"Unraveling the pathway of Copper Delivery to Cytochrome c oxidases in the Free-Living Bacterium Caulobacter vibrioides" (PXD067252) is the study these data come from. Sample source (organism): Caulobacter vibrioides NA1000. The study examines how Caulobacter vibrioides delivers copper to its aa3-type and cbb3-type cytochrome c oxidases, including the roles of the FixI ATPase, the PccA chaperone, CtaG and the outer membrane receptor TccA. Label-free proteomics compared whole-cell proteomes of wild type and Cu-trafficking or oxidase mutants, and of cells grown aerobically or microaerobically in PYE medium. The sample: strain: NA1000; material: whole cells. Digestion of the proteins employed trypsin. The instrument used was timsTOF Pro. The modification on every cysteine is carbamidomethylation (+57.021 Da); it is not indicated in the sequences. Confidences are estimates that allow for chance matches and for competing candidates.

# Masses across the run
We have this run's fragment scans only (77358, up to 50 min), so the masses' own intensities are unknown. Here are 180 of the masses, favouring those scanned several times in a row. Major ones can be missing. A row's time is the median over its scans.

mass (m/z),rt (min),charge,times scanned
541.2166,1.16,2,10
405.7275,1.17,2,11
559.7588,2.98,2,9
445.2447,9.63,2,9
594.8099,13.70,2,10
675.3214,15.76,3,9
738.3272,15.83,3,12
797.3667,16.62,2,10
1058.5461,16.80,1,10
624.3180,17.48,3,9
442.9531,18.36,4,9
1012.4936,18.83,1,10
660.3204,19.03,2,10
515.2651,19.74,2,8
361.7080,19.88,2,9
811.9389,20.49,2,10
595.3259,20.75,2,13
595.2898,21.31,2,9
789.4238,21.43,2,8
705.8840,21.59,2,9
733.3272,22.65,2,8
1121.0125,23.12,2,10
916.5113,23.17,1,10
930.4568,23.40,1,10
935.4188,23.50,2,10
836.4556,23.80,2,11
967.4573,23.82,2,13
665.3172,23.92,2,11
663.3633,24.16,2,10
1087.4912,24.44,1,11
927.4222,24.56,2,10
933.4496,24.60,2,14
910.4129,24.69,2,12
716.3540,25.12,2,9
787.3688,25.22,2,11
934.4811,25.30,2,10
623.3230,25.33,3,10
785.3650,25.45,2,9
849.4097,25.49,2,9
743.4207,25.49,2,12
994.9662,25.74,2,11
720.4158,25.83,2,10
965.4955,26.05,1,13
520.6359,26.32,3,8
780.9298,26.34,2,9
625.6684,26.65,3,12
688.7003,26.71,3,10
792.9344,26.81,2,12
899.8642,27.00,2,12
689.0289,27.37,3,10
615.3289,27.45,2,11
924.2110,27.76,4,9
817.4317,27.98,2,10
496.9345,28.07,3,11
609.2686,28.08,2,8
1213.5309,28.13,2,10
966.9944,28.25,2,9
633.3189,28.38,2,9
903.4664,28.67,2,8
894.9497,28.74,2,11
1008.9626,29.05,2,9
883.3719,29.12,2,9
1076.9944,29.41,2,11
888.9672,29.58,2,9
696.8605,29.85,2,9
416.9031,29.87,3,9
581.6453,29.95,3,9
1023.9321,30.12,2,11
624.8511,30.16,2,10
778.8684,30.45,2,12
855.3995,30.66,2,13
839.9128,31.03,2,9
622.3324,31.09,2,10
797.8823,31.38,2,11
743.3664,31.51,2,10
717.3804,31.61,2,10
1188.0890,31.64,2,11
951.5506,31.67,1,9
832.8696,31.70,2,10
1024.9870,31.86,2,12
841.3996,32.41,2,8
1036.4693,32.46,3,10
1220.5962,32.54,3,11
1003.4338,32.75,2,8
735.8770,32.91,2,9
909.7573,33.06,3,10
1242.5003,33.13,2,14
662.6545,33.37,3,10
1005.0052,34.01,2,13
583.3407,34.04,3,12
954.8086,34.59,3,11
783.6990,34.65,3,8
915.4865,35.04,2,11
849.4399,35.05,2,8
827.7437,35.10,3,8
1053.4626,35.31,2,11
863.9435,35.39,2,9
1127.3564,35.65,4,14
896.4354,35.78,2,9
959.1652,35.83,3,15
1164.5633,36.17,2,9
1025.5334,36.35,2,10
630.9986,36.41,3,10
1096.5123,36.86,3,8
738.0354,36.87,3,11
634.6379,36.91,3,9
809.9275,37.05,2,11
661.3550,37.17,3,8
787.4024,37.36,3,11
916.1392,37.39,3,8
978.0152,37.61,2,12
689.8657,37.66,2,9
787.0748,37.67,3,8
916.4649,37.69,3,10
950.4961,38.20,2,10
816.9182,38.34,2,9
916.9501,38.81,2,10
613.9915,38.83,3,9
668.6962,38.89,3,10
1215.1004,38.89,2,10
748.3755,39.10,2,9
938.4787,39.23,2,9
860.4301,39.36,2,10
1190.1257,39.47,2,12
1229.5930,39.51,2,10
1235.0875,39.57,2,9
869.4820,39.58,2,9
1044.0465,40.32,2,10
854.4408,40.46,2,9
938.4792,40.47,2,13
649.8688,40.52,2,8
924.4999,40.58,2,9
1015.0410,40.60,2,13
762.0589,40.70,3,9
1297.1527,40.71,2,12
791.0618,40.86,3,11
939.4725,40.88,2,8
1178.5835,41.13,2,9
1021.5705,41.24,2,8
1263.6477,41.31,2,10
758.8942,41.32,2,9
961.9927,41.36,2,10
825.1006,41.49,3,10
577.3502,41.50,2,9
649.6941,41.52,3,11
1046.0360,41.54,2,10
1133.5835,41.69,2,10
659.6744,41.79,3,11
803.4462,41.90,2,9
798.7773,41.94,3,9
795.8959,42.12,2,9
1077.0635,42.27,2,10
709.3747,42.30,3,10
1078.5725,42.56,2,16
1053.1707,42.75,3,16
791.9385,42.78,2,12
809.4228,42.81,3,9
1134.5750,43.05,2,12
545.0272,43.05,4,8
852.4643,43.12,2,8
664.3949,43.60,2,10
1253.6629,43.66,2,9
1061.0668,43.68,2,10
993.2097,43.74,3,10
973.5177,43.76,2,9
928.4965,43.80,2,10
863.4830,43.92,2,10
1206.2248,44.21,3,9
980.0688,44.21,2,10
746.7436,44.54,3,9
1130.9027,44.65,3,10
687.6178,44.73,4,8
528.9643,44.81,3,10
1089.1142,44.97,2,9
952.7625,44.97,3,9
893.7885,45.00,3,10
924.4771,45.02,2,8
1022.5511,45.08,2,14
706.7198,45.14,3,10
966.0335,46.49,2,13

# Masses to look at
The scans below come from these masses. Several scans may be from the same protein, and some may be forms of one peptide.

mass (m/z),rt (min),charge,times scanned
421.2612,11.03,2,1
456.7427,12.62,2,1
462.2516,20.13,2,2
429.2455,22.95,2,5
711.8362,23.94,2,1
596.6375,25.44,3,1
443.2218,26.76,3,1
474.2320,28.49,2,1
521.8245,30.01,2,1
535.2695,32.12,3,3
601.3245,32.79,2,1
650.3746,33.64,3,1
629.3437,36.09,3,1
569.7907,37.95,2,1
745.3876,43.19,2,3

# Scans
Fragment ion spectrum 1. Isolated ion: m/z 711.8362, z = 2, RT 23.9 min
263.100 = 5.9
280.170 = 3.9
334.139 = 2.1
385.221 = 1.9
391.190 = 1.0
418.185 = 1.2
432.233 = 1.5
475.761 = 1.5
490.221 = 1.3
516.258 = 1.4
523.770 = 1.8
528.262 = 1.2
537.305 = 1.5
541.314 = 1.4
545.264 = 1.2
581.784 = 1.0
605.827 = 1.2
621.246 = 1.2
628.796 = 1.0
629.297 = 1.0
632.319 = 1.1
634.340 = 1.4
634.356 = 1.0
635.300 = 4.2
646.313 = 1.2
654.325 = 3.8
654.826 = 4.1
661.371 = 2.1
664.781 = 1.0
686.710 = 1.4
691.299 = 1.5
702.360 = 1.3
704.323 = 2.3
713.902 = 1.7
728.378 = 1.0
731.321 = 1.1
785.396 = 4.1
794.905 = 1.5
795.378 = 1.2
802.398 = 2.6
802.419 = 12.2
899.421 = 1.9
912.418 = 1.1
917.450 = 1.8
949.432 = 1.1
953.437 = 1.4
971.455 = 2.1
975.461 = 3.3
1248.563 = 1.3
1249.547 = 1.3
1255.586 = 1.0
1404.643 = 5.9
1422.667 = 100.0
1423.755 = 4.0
Shortlist:
- DFATADGADRIDR, probability 0.99
From: Holliday junction branch migration complex subunit RuvB (ruvB, B8H454)
Fragment annotation:
263.100: b2
334.139: b3
385.221: y3-H2O
541.314: y4-H2O
545.264: y10++
621.246: b6
654.325: y12++
654.826: y12++ isotope
728.378: y6-NH3
785.396: y7-NH3
802.419: y7
899.421: y8-H2O
917.450: y8
971.455: y9-NH3
1248.563: b12
1422.667: precursor

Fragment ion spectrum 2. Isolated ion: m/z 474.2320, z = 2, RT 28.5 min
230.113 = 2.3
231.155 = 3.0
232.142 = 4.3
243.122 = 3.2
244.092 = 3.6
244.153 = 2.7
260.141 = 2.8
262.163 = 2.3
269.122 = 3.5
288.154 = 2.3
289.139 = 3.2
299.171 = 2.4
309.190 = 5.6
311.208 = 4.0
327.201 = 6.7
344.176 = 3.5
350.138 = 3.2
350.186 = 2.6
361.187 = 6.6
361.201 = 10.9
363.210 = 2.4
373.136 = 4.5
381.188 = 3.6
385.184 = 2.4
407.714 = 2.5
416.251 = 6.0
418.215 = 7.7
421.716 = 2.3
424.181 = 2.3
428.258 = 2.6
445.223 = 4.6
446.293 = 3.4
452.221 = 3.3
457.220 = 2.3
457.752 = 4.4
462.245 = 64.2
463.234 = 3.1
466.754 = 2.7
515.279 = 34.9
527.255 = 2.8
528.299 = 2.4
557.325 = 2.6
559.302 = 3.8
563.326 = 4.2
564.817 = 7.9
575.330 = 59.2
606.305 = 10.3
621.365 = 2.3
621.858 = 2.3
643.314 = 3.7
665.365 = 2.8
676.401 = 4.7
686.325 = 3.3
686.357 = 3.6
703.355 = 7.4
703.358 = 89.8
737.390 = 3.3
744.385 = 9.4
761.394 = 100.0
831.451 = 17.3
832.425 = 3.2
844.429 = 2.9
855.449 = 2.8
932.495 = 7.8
Shortlist:
- DAGEITWR, probability 0.99
From: Gluconate kinase (CCNA_00968, A0A0H3C6T3)
Fragment annotation:
244.092: b3
344.176: y2-NH3
361.201: y2
373.136: b4
407.714: y7-H2O++
445.223: y3-NH3
462.245: y3
557.325: y4-H2O
575.330: y4
686.357: y5-H2O
761.394: y6
832.425: y7

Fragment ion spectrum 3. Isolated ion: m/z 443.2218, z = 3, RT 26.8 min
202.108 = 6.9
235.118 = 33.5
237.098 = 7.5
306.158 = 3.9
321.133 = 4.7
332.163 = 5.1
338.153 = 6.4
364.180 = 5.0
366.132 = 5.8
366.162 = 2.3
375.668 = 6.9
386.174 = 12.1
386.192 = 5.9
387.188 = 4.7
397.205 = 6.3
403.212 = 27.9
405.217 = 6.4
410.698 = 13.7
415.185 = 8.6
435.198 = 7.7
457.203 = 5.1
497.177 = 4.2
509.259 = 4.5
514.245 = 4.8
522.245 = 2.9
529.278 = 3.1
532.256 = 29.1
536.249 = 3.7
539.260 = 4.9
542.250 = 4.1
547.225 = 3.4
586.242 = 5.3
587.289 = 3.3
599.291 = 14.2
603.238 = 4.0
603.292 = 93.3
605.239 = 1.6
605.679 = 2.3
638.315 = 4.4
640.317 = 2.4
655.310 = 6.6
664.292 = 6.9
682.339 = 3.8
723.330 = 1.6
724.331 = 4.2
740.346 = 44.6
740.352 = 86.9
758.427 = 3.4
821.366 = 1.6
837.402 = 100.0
Shortlist:
- IETFPHAEPMR, probability 0.99
From: Exopolyphosphatase GppA (CCNA_01686, A0A0H3C8J7)
Fragment annotation:
202.108: y3++
235.118: internal PH
306.158: y2
386.192: y3-NH3
403.212: y3
410.698: y7-NH3++
435.198: internal PHAE
514.245: y4-H2O
532.256: y4
603.292: y5
723.330: y6-NH3
740.352: y6
837.402: y7

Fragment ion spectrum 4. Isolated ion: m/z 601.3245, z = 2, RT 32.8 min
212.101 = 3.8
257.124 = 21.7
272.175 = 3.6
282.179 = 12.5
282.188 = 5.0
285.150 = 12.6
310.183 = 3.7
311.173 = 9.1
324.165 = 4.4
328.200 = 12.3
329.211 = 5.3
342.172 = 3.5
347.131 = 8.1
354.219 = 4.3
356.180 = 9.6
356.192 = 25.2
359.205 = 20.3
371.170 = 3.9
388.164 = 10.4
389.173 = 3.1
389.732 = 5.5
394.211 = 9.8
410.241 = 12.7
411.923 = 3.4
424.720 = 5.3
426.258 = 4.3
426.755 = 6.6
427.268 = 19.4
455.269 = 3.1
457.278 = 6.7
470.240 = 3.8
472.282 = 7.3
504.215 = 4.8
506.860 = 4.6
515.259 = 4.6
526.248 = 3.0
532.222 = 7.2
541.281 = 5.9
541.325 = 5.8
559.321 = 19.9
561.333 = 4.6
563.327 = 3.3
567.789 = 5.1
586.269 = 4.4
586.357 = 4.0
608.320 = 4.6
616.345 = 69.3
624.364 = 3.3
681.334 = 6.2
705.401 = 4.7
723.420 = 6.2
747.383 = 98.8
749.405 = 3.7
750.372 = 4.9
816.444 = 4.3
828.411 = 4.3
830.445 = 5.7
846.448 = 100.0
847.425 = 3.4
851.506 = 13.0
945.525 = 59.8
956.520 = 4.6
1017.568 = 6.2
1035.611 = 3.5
Shortlist:
- GGAAVVMGSLSPR, probability 0.99
From: ATP-dependent DNA helicase (CCNA_00694, A0A0H3C6D8)
Fragment annotation:
257.124: b4
272.175: y2
328.200: a5
342.172: y3-NH3
356.192: b5
359.205: y3
427.268: a6
455.269: b6
472.282: y4
559.321: y5
616.345: y6
747.383: y7
846.448: y8
945.525: y9

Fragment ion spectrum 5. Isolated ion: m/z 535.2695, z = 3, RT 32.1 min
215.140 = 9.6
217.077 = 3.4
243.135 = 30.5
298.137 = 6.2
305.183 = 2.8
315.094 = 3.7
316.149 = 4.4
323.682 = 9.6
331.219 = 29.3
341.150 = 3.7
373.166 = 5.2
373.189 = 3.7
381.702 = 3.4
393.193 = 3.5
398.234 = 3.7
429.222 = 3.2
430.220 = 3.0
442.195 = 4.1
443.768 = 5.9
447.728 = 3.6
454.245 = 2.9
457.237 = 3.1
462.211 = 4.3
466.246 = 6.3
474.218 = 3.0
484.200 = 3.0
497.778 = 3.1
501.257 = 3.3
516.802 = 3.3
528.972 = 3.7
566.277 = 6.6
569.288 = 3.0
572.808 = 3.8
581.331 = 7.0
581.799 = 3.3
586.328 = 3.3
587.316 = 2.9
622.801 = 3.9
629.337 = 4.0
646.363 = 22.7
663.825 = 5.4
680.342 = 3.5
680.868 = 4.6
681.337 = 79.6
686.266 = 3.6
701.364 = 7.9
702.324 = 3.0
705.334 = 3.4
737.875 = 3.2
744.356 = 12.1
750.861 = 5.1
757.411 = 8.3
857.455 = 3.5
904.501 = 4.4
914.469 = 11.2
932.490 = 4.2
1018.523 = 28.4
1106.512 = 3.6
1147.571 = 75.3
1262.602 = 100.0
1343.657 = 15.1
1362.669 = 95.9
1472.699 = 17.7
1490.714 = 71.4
Shortlist:
- LEVDESGLDSLDRR, probability 0.99
From: Holliday junction branch migration complex subunit RuvB (ruvB, B8H454)
Fragment annotation:
215.140: a2
243.135: b2
316.149: internal LDS
323.682: y5++
331.219: y2
429.222: y3-NH3
457.237: b4
466.246: y8++
501.257: y9-NH3++
622.801: y11-H2O++
629.337: y5-NH3
646.363: y5
681.337: y12++
744.356: y6-NH3
857.455: y7-NH3
914.469: y8-NH3
1018.523: y9
1147.571: y10
1262.602: y11
1343.657: y12-H2O
1472.699: y13-H2O
1490.714: y13

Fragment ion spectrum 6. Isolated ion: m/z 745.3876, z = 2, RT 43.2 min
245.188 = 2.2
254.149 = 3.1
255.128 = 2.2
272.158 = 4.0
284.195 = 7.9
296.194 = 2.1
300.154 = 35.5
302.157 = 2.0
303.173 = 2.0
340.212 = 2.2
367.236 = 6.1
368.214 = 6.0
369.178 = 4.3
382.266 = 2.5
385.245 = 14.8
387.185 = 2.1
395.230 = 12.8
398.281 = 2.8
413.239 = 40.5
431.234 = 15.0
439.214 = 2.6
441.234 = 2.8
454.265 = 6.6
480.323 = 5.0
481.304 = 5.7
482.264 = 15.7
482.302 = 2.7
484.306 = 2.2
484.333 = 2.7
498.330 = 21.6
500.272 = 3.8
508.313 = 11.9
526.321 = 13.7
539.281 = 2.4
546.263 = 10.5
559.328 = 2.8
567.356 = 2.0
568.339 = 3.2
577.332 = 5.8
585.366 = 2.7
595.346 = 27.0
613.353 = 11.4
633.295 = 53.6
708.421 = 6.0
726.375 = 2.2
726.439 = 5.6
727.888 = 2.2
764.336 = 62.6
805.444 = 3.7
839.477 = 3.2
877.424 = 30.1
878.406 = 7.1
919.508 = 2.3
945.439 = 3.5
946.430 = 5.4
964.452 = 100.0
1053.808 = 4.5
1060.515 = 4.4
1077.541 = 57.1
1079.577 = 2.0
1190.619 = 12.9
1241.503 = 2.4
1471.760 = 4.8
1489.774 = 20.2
Shortlist:
- EGLLLSLMSDQQR, probability 0.99
From: Exopolyphosphatase GppA (CCNA_01686, A0A0H3C8J7)
Fragment annotation:
272.158: a3
284.195: internal GLL
300.154: b3
303.173: y2
385.245: a4
395.230: b4-H2O
413.239: b4
431.234: y3
439.214: y7++
498.330: a5
508.313: b5-H2O
526.321: b5
539.281: y9++
546.263: y4
595.346: b6-H2O
613.353: b6
633.295: y5
708.421: b7-H2O
726.439: b7
764.336: y6
839.477: b8-H2O
877.424: y7
946.430: y8-H2O
964.452: y8
1060.515: y9-NH3
1077.541: y9
1190.619: y10
1489.774: precursor

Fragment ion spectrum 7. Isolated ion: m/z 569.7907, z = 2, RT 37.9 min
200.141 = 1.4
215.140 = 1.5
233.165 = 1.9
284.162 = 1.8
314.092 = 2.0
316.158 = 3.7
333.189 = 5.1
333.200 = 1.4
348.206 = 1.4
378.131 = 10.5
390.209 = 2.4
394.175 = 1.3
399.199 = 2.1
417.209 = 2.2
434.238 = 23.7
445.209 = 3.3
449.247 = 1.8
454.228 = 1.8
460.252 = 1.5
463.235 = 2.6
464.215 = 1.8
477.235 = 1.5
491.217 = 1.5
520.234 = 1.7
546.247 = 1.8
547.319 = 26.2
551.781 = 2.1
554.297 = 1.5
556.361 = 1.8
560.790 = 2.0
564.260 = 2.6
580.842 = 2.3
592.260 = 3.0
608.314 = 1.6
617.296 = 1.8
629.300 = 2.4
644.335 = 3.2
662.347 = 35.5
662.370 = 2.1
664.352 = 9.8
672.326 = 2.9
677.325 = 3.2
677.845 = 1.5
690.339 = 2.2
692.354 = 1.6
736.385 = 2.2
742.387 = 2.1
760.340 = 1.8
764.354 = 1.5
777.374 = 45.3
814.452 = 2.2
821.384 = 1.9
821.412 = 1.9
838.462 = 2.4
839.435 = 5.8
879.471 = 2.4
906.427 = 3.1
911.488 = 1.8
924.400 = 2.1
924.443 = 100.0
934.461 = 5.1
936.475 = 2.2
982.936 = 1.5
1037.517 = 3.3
Shortlist:
- TLFDDLTTGR, probability 0.99
From: ATP-dependent DNA helicase (CCNA_00694, A0A0H3C6D8)
Fragment annotation:
215.140: b2
316.158: y3-NH3
333.189: y3
378.131: internal FDD
417.209: y4-NH3
434.238: y4
477.235: b4
491.217: internal LFDD
547.319: y5
560.790: precursor-H2O++
592.260: b5
644.335: y6-H2O
662.347: y6
760.340: y7-NH3
777.374: y7
906.427: y8-H2O
924.443: y8
1037.517: y9

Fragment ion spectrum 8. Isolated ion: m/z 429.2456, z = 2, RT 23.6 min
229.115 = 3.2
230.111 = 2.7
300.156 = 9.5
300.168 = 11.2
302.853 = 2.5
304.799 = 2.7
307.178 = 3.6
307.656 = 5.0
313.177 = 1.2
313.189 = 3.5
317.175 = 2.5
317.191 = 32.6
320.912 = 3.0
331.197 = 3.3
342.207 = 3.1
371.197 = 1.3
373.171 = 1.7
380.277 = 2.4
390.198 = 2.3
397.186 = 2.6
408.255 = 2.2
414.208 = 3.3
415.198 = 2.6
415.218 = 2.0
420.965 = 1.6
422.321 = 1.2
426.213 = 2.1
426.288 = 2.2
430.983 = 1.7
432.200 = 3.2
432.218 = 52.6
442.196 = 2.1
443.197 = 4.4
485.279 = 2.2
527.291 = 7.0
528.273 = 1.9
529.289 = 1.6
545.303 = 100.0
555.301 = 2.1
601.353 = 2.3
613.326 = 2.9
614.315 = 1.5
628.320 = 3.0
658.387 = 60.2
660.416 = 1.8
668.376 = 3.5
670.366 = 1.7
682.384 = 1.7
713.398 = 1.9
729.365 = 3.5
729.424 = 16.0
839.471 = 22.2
Shortlist:
- QAILDAAR, probability 0.99
From: TetR-family transcriptional regulator (CCNA_00811, A0A0H3C7V1)
Fragment annotation:
300.156: internal LDA
300.168: y3-NH3
313.189: b3
317.191: y3
414.208: y4-H2O
432.218: y4
527.291: y5-H2O
528.273: y5-NH3
545.303: y5
658.387: y6
729.424: y7

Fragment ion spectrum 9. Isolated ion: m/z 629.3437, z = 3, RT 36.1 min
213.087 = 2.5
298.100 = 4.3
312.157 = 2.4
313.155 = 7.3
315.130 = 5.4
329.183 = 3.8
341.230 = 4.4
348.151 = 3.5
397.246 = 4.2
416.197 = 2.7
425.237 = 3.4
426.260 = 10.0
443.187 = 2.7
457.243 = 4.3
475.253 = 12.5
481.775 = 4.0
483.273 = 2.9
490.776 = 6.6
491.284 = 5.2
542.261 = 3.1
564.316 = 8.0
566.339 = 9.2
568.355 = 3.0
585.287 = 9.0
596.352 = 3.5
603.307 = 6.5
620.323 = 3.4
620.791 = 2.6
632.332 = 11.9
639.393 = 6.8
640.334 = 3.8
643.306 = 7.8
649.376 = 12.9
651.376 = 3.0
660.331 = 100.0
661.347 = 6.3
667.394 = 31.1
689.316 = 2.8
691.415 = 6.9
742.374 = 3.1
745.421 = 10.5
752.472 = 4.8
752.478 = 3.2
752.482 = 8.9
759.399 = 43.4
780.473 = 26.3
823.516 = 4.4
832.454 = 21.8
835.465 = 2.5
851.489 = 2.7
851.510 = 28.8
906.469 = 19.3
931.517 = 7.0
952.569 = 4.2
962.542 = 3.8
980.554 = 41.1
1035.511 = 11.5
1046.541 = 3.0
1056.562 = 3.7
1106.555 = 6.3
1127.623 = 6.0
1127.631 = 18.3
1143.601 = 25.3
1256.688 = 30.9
Shortlist:
- ALRPQTLAEFVGQEQAK, probability 0.99
From: Holliday junction branch migration complex subunit RuvB (ruvB, B8H454)
Fragment annotation:
315.130: internal GQE
329.183: y3-NH3
341.230: b3
426.260: b8++
443.187: internal GQEQ
457.243: y4-H2O
475.253: y4
481.775: b9-H2O++
490.776: b9++
564.316: b10++
566.339: b5
603.307: y5
639.393: a6
640.334: internal PQTLAE
643.306: y6-NH3
649.376: b6-H2O
660.331: y6
667.394: b6
742.374: y7-NH3
752.478: a7
759.399: y7
780.473: b7
823.516: a8
851.510: b8
906.469: y8
962.542: b9-H2O
980.554: b9
1035.511: y9
1106.555: y10
1127.623: b10

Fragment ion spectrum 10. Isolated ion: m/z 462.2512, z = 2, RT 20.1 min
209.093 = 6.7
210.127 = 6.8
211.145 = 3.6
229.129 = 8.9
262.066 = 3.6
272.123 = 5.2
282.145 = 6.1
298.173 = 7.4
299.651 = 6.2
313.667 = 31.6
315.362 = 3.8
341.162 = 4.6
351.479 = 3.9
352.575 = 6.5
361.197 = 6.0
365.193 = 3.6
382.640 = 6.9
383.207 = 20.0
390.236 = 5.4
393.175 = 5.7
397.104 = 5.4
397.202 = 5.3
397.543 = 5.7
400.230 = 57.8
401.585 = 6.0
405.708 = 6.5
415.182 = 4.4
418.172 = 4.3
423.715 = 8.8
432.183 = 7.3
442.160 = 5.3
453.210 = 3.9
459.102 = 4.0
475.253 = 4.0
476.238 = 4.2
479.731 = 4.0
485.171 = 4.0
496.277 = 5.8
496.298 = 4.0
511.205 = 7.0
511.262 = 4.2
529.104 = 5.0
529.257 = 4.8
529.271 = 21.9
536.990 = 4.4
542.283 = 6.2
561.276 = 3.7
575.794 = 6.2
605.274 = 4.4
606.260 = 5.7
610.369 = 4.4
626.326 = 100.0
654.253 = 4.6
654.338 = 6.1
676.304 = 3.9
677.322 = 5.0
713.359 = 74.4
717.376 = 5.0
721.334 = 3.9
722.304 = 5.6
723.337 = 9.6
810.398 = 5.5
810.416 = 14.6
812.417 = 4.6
Shortlist:
- LPSPEPGAR, probability 0.99
From: ATP-dependent DNA helicase (CCNA_00694, A0A0H3C6D8)
Fragment annotation:
211.145: b2
229.129: y2-NH3
282.145: internal PSP
298.173: b3
313.667: y6++
383.207: y4-NH3
400.230: y4
405.708: y8++
511.262: y5-H2O
529.271: y5
626.326: y6
713.359: y7
810.416: y8

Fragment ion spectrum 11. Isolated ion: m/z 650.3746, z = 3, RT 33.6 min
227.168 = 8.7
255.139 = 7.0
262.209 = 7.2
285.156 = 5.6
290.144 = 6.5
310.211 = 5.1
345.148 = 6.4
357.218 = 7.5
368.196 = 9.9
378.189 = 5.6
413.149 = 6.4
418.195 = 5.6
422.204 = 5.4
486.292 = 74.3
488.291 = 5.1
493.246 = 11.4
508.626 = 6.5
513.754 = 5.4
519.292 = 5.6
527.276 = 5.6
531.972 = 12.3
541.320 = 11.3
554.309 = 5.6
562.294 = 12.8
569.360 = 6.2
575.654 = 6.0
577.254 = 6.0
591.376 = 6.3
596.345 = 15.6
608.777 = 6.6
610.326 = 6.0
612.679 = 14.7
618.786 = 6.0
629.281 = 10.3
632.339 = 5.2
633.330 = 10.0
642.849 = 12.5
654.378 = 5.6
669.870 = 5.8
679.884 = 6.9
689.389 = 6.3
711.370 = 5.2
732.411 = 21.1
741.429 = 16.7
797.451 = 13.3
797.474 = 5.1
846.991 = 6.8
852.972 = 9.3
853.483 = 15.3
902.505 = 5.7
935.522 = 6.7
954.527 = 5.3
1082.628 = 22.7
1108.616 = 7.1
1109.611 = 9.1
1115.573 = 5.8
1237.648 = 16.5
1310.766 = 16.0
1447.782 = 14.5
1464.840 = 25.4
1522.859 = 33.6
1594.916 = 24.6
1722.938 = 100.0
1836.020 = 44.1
Shortlist:
- LLEAGGVLDKRPVDPELK, probability 0.90
From: ATP-dependent DNA helicase (CCNA_00694, A0A0H3C6D8)
Fragment annotation:
285.156: internal AGGV
486.292: y4
531.972: y15+++
541.320: y9++
612.679: y17+++
732.411: b14++
852.972: y16-H2O++
935.522: y8-H2O
1522.859: y14
1722.938: y16
1836.020: y17

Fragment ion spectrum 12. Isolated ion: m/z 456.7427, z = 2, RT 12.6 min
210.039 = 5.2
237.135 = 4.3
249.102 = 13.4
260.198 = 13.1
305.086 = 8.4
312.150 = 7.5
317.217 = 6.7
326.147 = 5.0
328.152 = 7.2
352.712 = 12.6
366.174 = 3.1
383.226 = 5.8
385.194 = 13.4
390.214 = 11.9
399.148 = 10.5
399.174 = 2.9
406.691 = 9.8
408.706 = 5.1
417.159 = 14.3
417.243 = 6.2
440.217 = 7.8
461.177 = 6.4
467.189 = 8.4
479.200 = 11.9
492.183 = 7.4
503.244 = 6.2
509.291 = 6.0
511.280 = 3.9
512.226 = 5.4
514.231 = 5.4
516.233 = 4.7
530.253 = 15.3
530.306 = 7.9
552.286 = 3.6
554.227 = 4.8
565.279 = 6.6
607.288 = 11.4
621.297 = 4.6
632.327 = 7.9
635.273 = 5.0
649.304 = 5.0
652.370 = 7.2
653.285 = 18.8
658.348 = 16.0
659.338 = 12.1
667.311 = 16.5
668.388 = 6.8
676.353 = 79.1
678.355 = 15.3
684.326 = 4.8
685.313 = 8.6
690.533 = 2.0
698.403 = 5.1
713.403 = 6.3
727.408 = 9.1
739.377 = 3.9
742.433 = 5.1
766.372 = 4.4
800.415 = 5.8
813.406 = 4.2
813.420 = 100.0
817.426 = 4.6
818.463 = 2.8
Shortlist:
- VHEETGLK, probability 0.99
From: Exopolyphosphatase GppA (CCNA_01686, A0A0H3C8J7)
Fragment annotation:
237.135: b2
260.198: y2
317.217: y3
366.174: b3
417.159: internal EETG
635.273: b6-H2O
653.285: b6
658.348: y6-H2O
659.338: y6-NH3
676.353: y6
766.372: b7
813.406: y7

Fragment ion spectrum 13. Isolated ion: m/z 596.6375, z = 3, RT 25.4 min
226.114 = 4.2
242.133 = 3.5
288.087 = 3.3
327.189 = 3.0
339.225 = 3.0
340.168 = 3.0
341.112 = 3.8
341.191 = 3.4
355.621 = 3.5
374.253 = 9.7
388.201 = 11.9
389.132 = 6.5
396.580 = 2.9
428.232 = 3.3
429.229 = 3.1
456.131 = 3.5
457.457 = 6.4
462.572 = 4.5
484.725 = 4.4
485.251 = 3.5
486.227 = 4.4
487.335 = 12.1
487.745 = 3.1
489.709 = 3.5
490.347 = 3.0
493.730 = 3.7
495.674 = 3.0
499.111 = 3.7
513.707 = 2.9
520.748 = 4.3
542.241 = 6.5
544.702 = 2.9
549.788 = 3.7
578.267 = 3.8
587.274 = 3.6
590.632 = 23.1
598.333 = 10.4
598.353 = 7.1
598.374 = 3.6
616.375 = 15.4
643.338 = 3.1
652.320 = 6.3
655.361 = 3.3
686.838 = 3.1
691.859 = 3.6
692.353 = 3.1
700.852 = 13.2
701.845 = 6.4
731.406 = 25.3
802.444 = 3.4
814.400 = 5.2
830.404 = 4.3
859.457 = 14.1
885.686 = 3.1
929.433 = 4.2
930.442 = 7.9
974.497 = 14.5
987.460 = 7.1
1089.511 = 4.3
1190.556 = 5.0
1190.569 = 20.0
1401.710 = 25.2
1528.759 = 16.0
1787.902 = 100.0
Shortlist:
- KMGAPLTDDGADEIAKR, probability 0.99
From: Holliday junction branch migration complex subunit RuvB (ruvB, B8H454)
Fragment annotation:
242.133: b2-H2O
341.191: b7-H2O++
374.253: y3
388.201: b4
484.725: b10-H2O++
485.251: b5
487.335: y4
487.745: y9++
493.730: b10++
520.748: b11-NH3++
542.241: internal PLTDD
587.274: y11-NH3++
590.632: precursor-H2O+++
598.333: b6
598.374: y5-H2O
616.375: y5
652.320: y12++
691.859: y13-H2O++
692.353: y13-NH3++
700.852: y13++
731.406: y6
802.444: y7
814.400: b8
830.404: y16++
859.457: y8
929.433: b9
974.497: y9
1089.511: y10
1190.569: y11
1528.759: y15

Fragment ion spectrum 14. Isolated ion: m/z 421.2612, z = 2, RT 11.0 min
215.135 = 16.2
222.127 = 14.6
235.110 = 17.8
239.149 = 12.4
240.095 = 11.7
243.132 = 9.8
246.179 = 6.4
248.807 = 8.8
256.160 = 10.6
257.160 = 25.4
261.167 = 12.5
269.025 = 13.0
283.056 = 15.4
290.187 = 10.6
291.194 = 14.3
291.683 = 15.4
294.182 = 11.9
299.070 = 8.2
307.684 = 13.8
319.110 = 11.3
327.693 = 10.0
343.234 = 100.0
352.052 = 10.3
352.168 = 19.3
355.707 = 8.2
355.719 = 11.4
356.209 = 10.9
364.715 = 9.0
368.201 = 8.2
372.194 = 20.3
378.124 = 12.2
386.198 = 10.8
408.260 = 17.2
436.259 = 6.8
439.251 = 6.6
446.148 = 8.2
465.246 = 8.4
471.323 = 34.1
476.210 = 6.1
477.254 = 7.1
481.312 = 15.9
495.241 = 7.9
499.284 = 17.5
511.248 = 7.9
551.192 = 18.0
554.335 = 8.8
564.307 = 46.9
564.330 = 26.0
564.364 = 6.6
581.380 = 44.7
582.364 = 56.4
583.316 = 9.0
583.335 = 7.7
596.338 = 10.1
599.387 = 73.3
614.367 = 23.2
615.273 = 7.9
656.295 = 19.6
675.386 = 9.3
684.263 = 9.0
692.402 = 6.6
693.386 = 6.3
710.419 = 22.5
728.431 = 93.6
Shortlist:
- LEQKPVK, probability 0.99
From: ATP-dependent DNA helicase (CCNA_00694, A0A0H3C6D8)
Fragment annotation:
215.135: a2
243.132: b2
246.179: y2
257.160: internal QK
291.683: y5-NH3++
343.234: y3
355.719: y6-H2O++
356.209: y6-NH3++
364.715: y6++
386.198: internal EQK
471.323: y4
499.284: b4
582.364: y5-NH3
596.338: b5
599.387: y5
710.419: y6-H2O
728.431: y6

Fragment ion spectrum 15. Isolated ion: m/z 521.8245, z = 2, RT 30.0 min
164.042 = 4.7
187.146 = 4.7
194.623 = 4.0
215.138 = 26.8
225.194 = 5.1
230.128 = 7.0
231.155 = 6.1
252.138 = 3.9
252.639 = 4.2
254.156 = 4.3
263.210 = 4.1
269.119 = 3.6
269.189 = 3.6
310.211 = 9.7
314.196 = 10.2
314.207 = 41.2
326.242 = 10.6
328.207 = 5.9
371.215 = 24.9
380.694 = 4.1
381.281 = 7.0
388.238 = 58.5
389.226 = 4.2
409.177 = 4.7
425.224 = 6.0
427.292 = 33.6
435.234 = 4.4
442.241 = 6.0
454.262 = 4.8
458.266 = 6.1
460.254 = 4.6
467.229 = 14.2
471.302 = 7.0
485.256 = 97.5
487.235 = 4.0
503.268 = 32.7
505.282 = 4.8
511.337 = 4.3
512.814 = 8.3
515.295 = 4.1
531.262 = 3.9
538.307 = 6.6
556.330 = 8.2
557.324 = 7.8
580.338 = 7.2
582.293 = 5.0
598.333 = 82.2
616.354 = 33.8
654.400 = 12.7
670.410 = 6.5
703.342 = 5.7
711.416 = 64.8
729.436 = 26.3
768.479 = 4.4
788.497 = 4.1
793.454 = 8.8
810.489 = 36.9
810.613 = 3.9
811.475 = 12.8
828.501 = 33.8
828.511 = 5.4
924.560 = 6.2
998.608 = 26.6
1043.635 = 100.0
Shortlist:
- ILSLRERR, probability 0.90
From: Uncharacterized protein (CA606_01615, A0A290MGI6)
Fragment annotation:
314.207: b3
442.241: y3-H2O
460.254: y3
512.814: precursor-H2O++
616.354: y4
729.436: y5

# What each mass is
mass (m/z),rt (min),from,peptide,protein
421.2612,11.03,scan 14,LEQKPVK,ATP-dependent DNA helicase (A0A0H3C6D8)
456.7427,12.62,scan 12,VHEETGLK,Exopolyphosphatase GppA (A0A0H3C8J7)
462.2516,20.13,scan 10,LPSPEPGAR,ATP-dependent DNA helicase (A0A0H3C6D8)
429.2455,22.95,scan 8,QAILDAAR,TetR-family transcriptional regulator (A0A0H3C7V1)
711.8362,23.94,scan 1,DFATADGADRIDR,ruvB
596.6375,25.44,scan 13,KMGAPLTDDGADEIAKR,ruvB
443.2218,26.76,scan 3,IETFPHAEPMR,Exopolyphosphatase GppA (A0A0H3C8J7)
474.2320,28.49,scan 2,DAGEITWR,Gluconate kinase (A0A0H3C6T3)
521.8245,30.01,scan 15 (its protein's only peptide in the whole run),ILSLRERR,Uncharacterized protein (A0A290MGI6) (rests on one peptide)
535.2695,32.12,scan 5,LEVDESGLDSLDRR,ruvB
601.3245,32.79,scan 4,GGAAVVMGSLSPR,ATP-dependent DNA helicase (A0A0H3C6D8)
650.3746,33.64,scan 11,LLEAGGVLDKRPVDPELK,ATP-dependent DNA helicase (A0A0H3C6D8)
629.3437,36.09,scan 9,ALRPQTLAEFVGQEQAK,ruvB
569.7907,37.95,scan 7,TLFDDLTTGR,ATP-dependent DNA helicase (A0A0H3C6D8)
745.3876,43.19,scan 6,EGLLLSLMSDQQR,Exopolyphosphatase GppA (A0A0H3C8J7)

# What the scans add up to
- Scans 1, 5, 9 and 13: 4 peptides of Holliday junction branch migration complex subunit RuvB (ruvB, B8H454). These scans cover residues 20-36, 197-213, 230-242 and 252-265 of its 346 residues.
- Scans 3, 6 and 12: 3 peptides of Exopolyphosphatase GppA (CCNA_01686, A0A0H3C8J7). These scans cover residues 117-124, 227-237 and 339-351 of its 368 residues.
- Scans 4, 7, 10, 11 and 14: 5 peptides of ATP-dependent DNA helicase (CCNA_00694, A0A0H3C6D8). These scans cover residues 194-206, 391-400, 644-661, 715-723 and 807-813 of its 855 residues.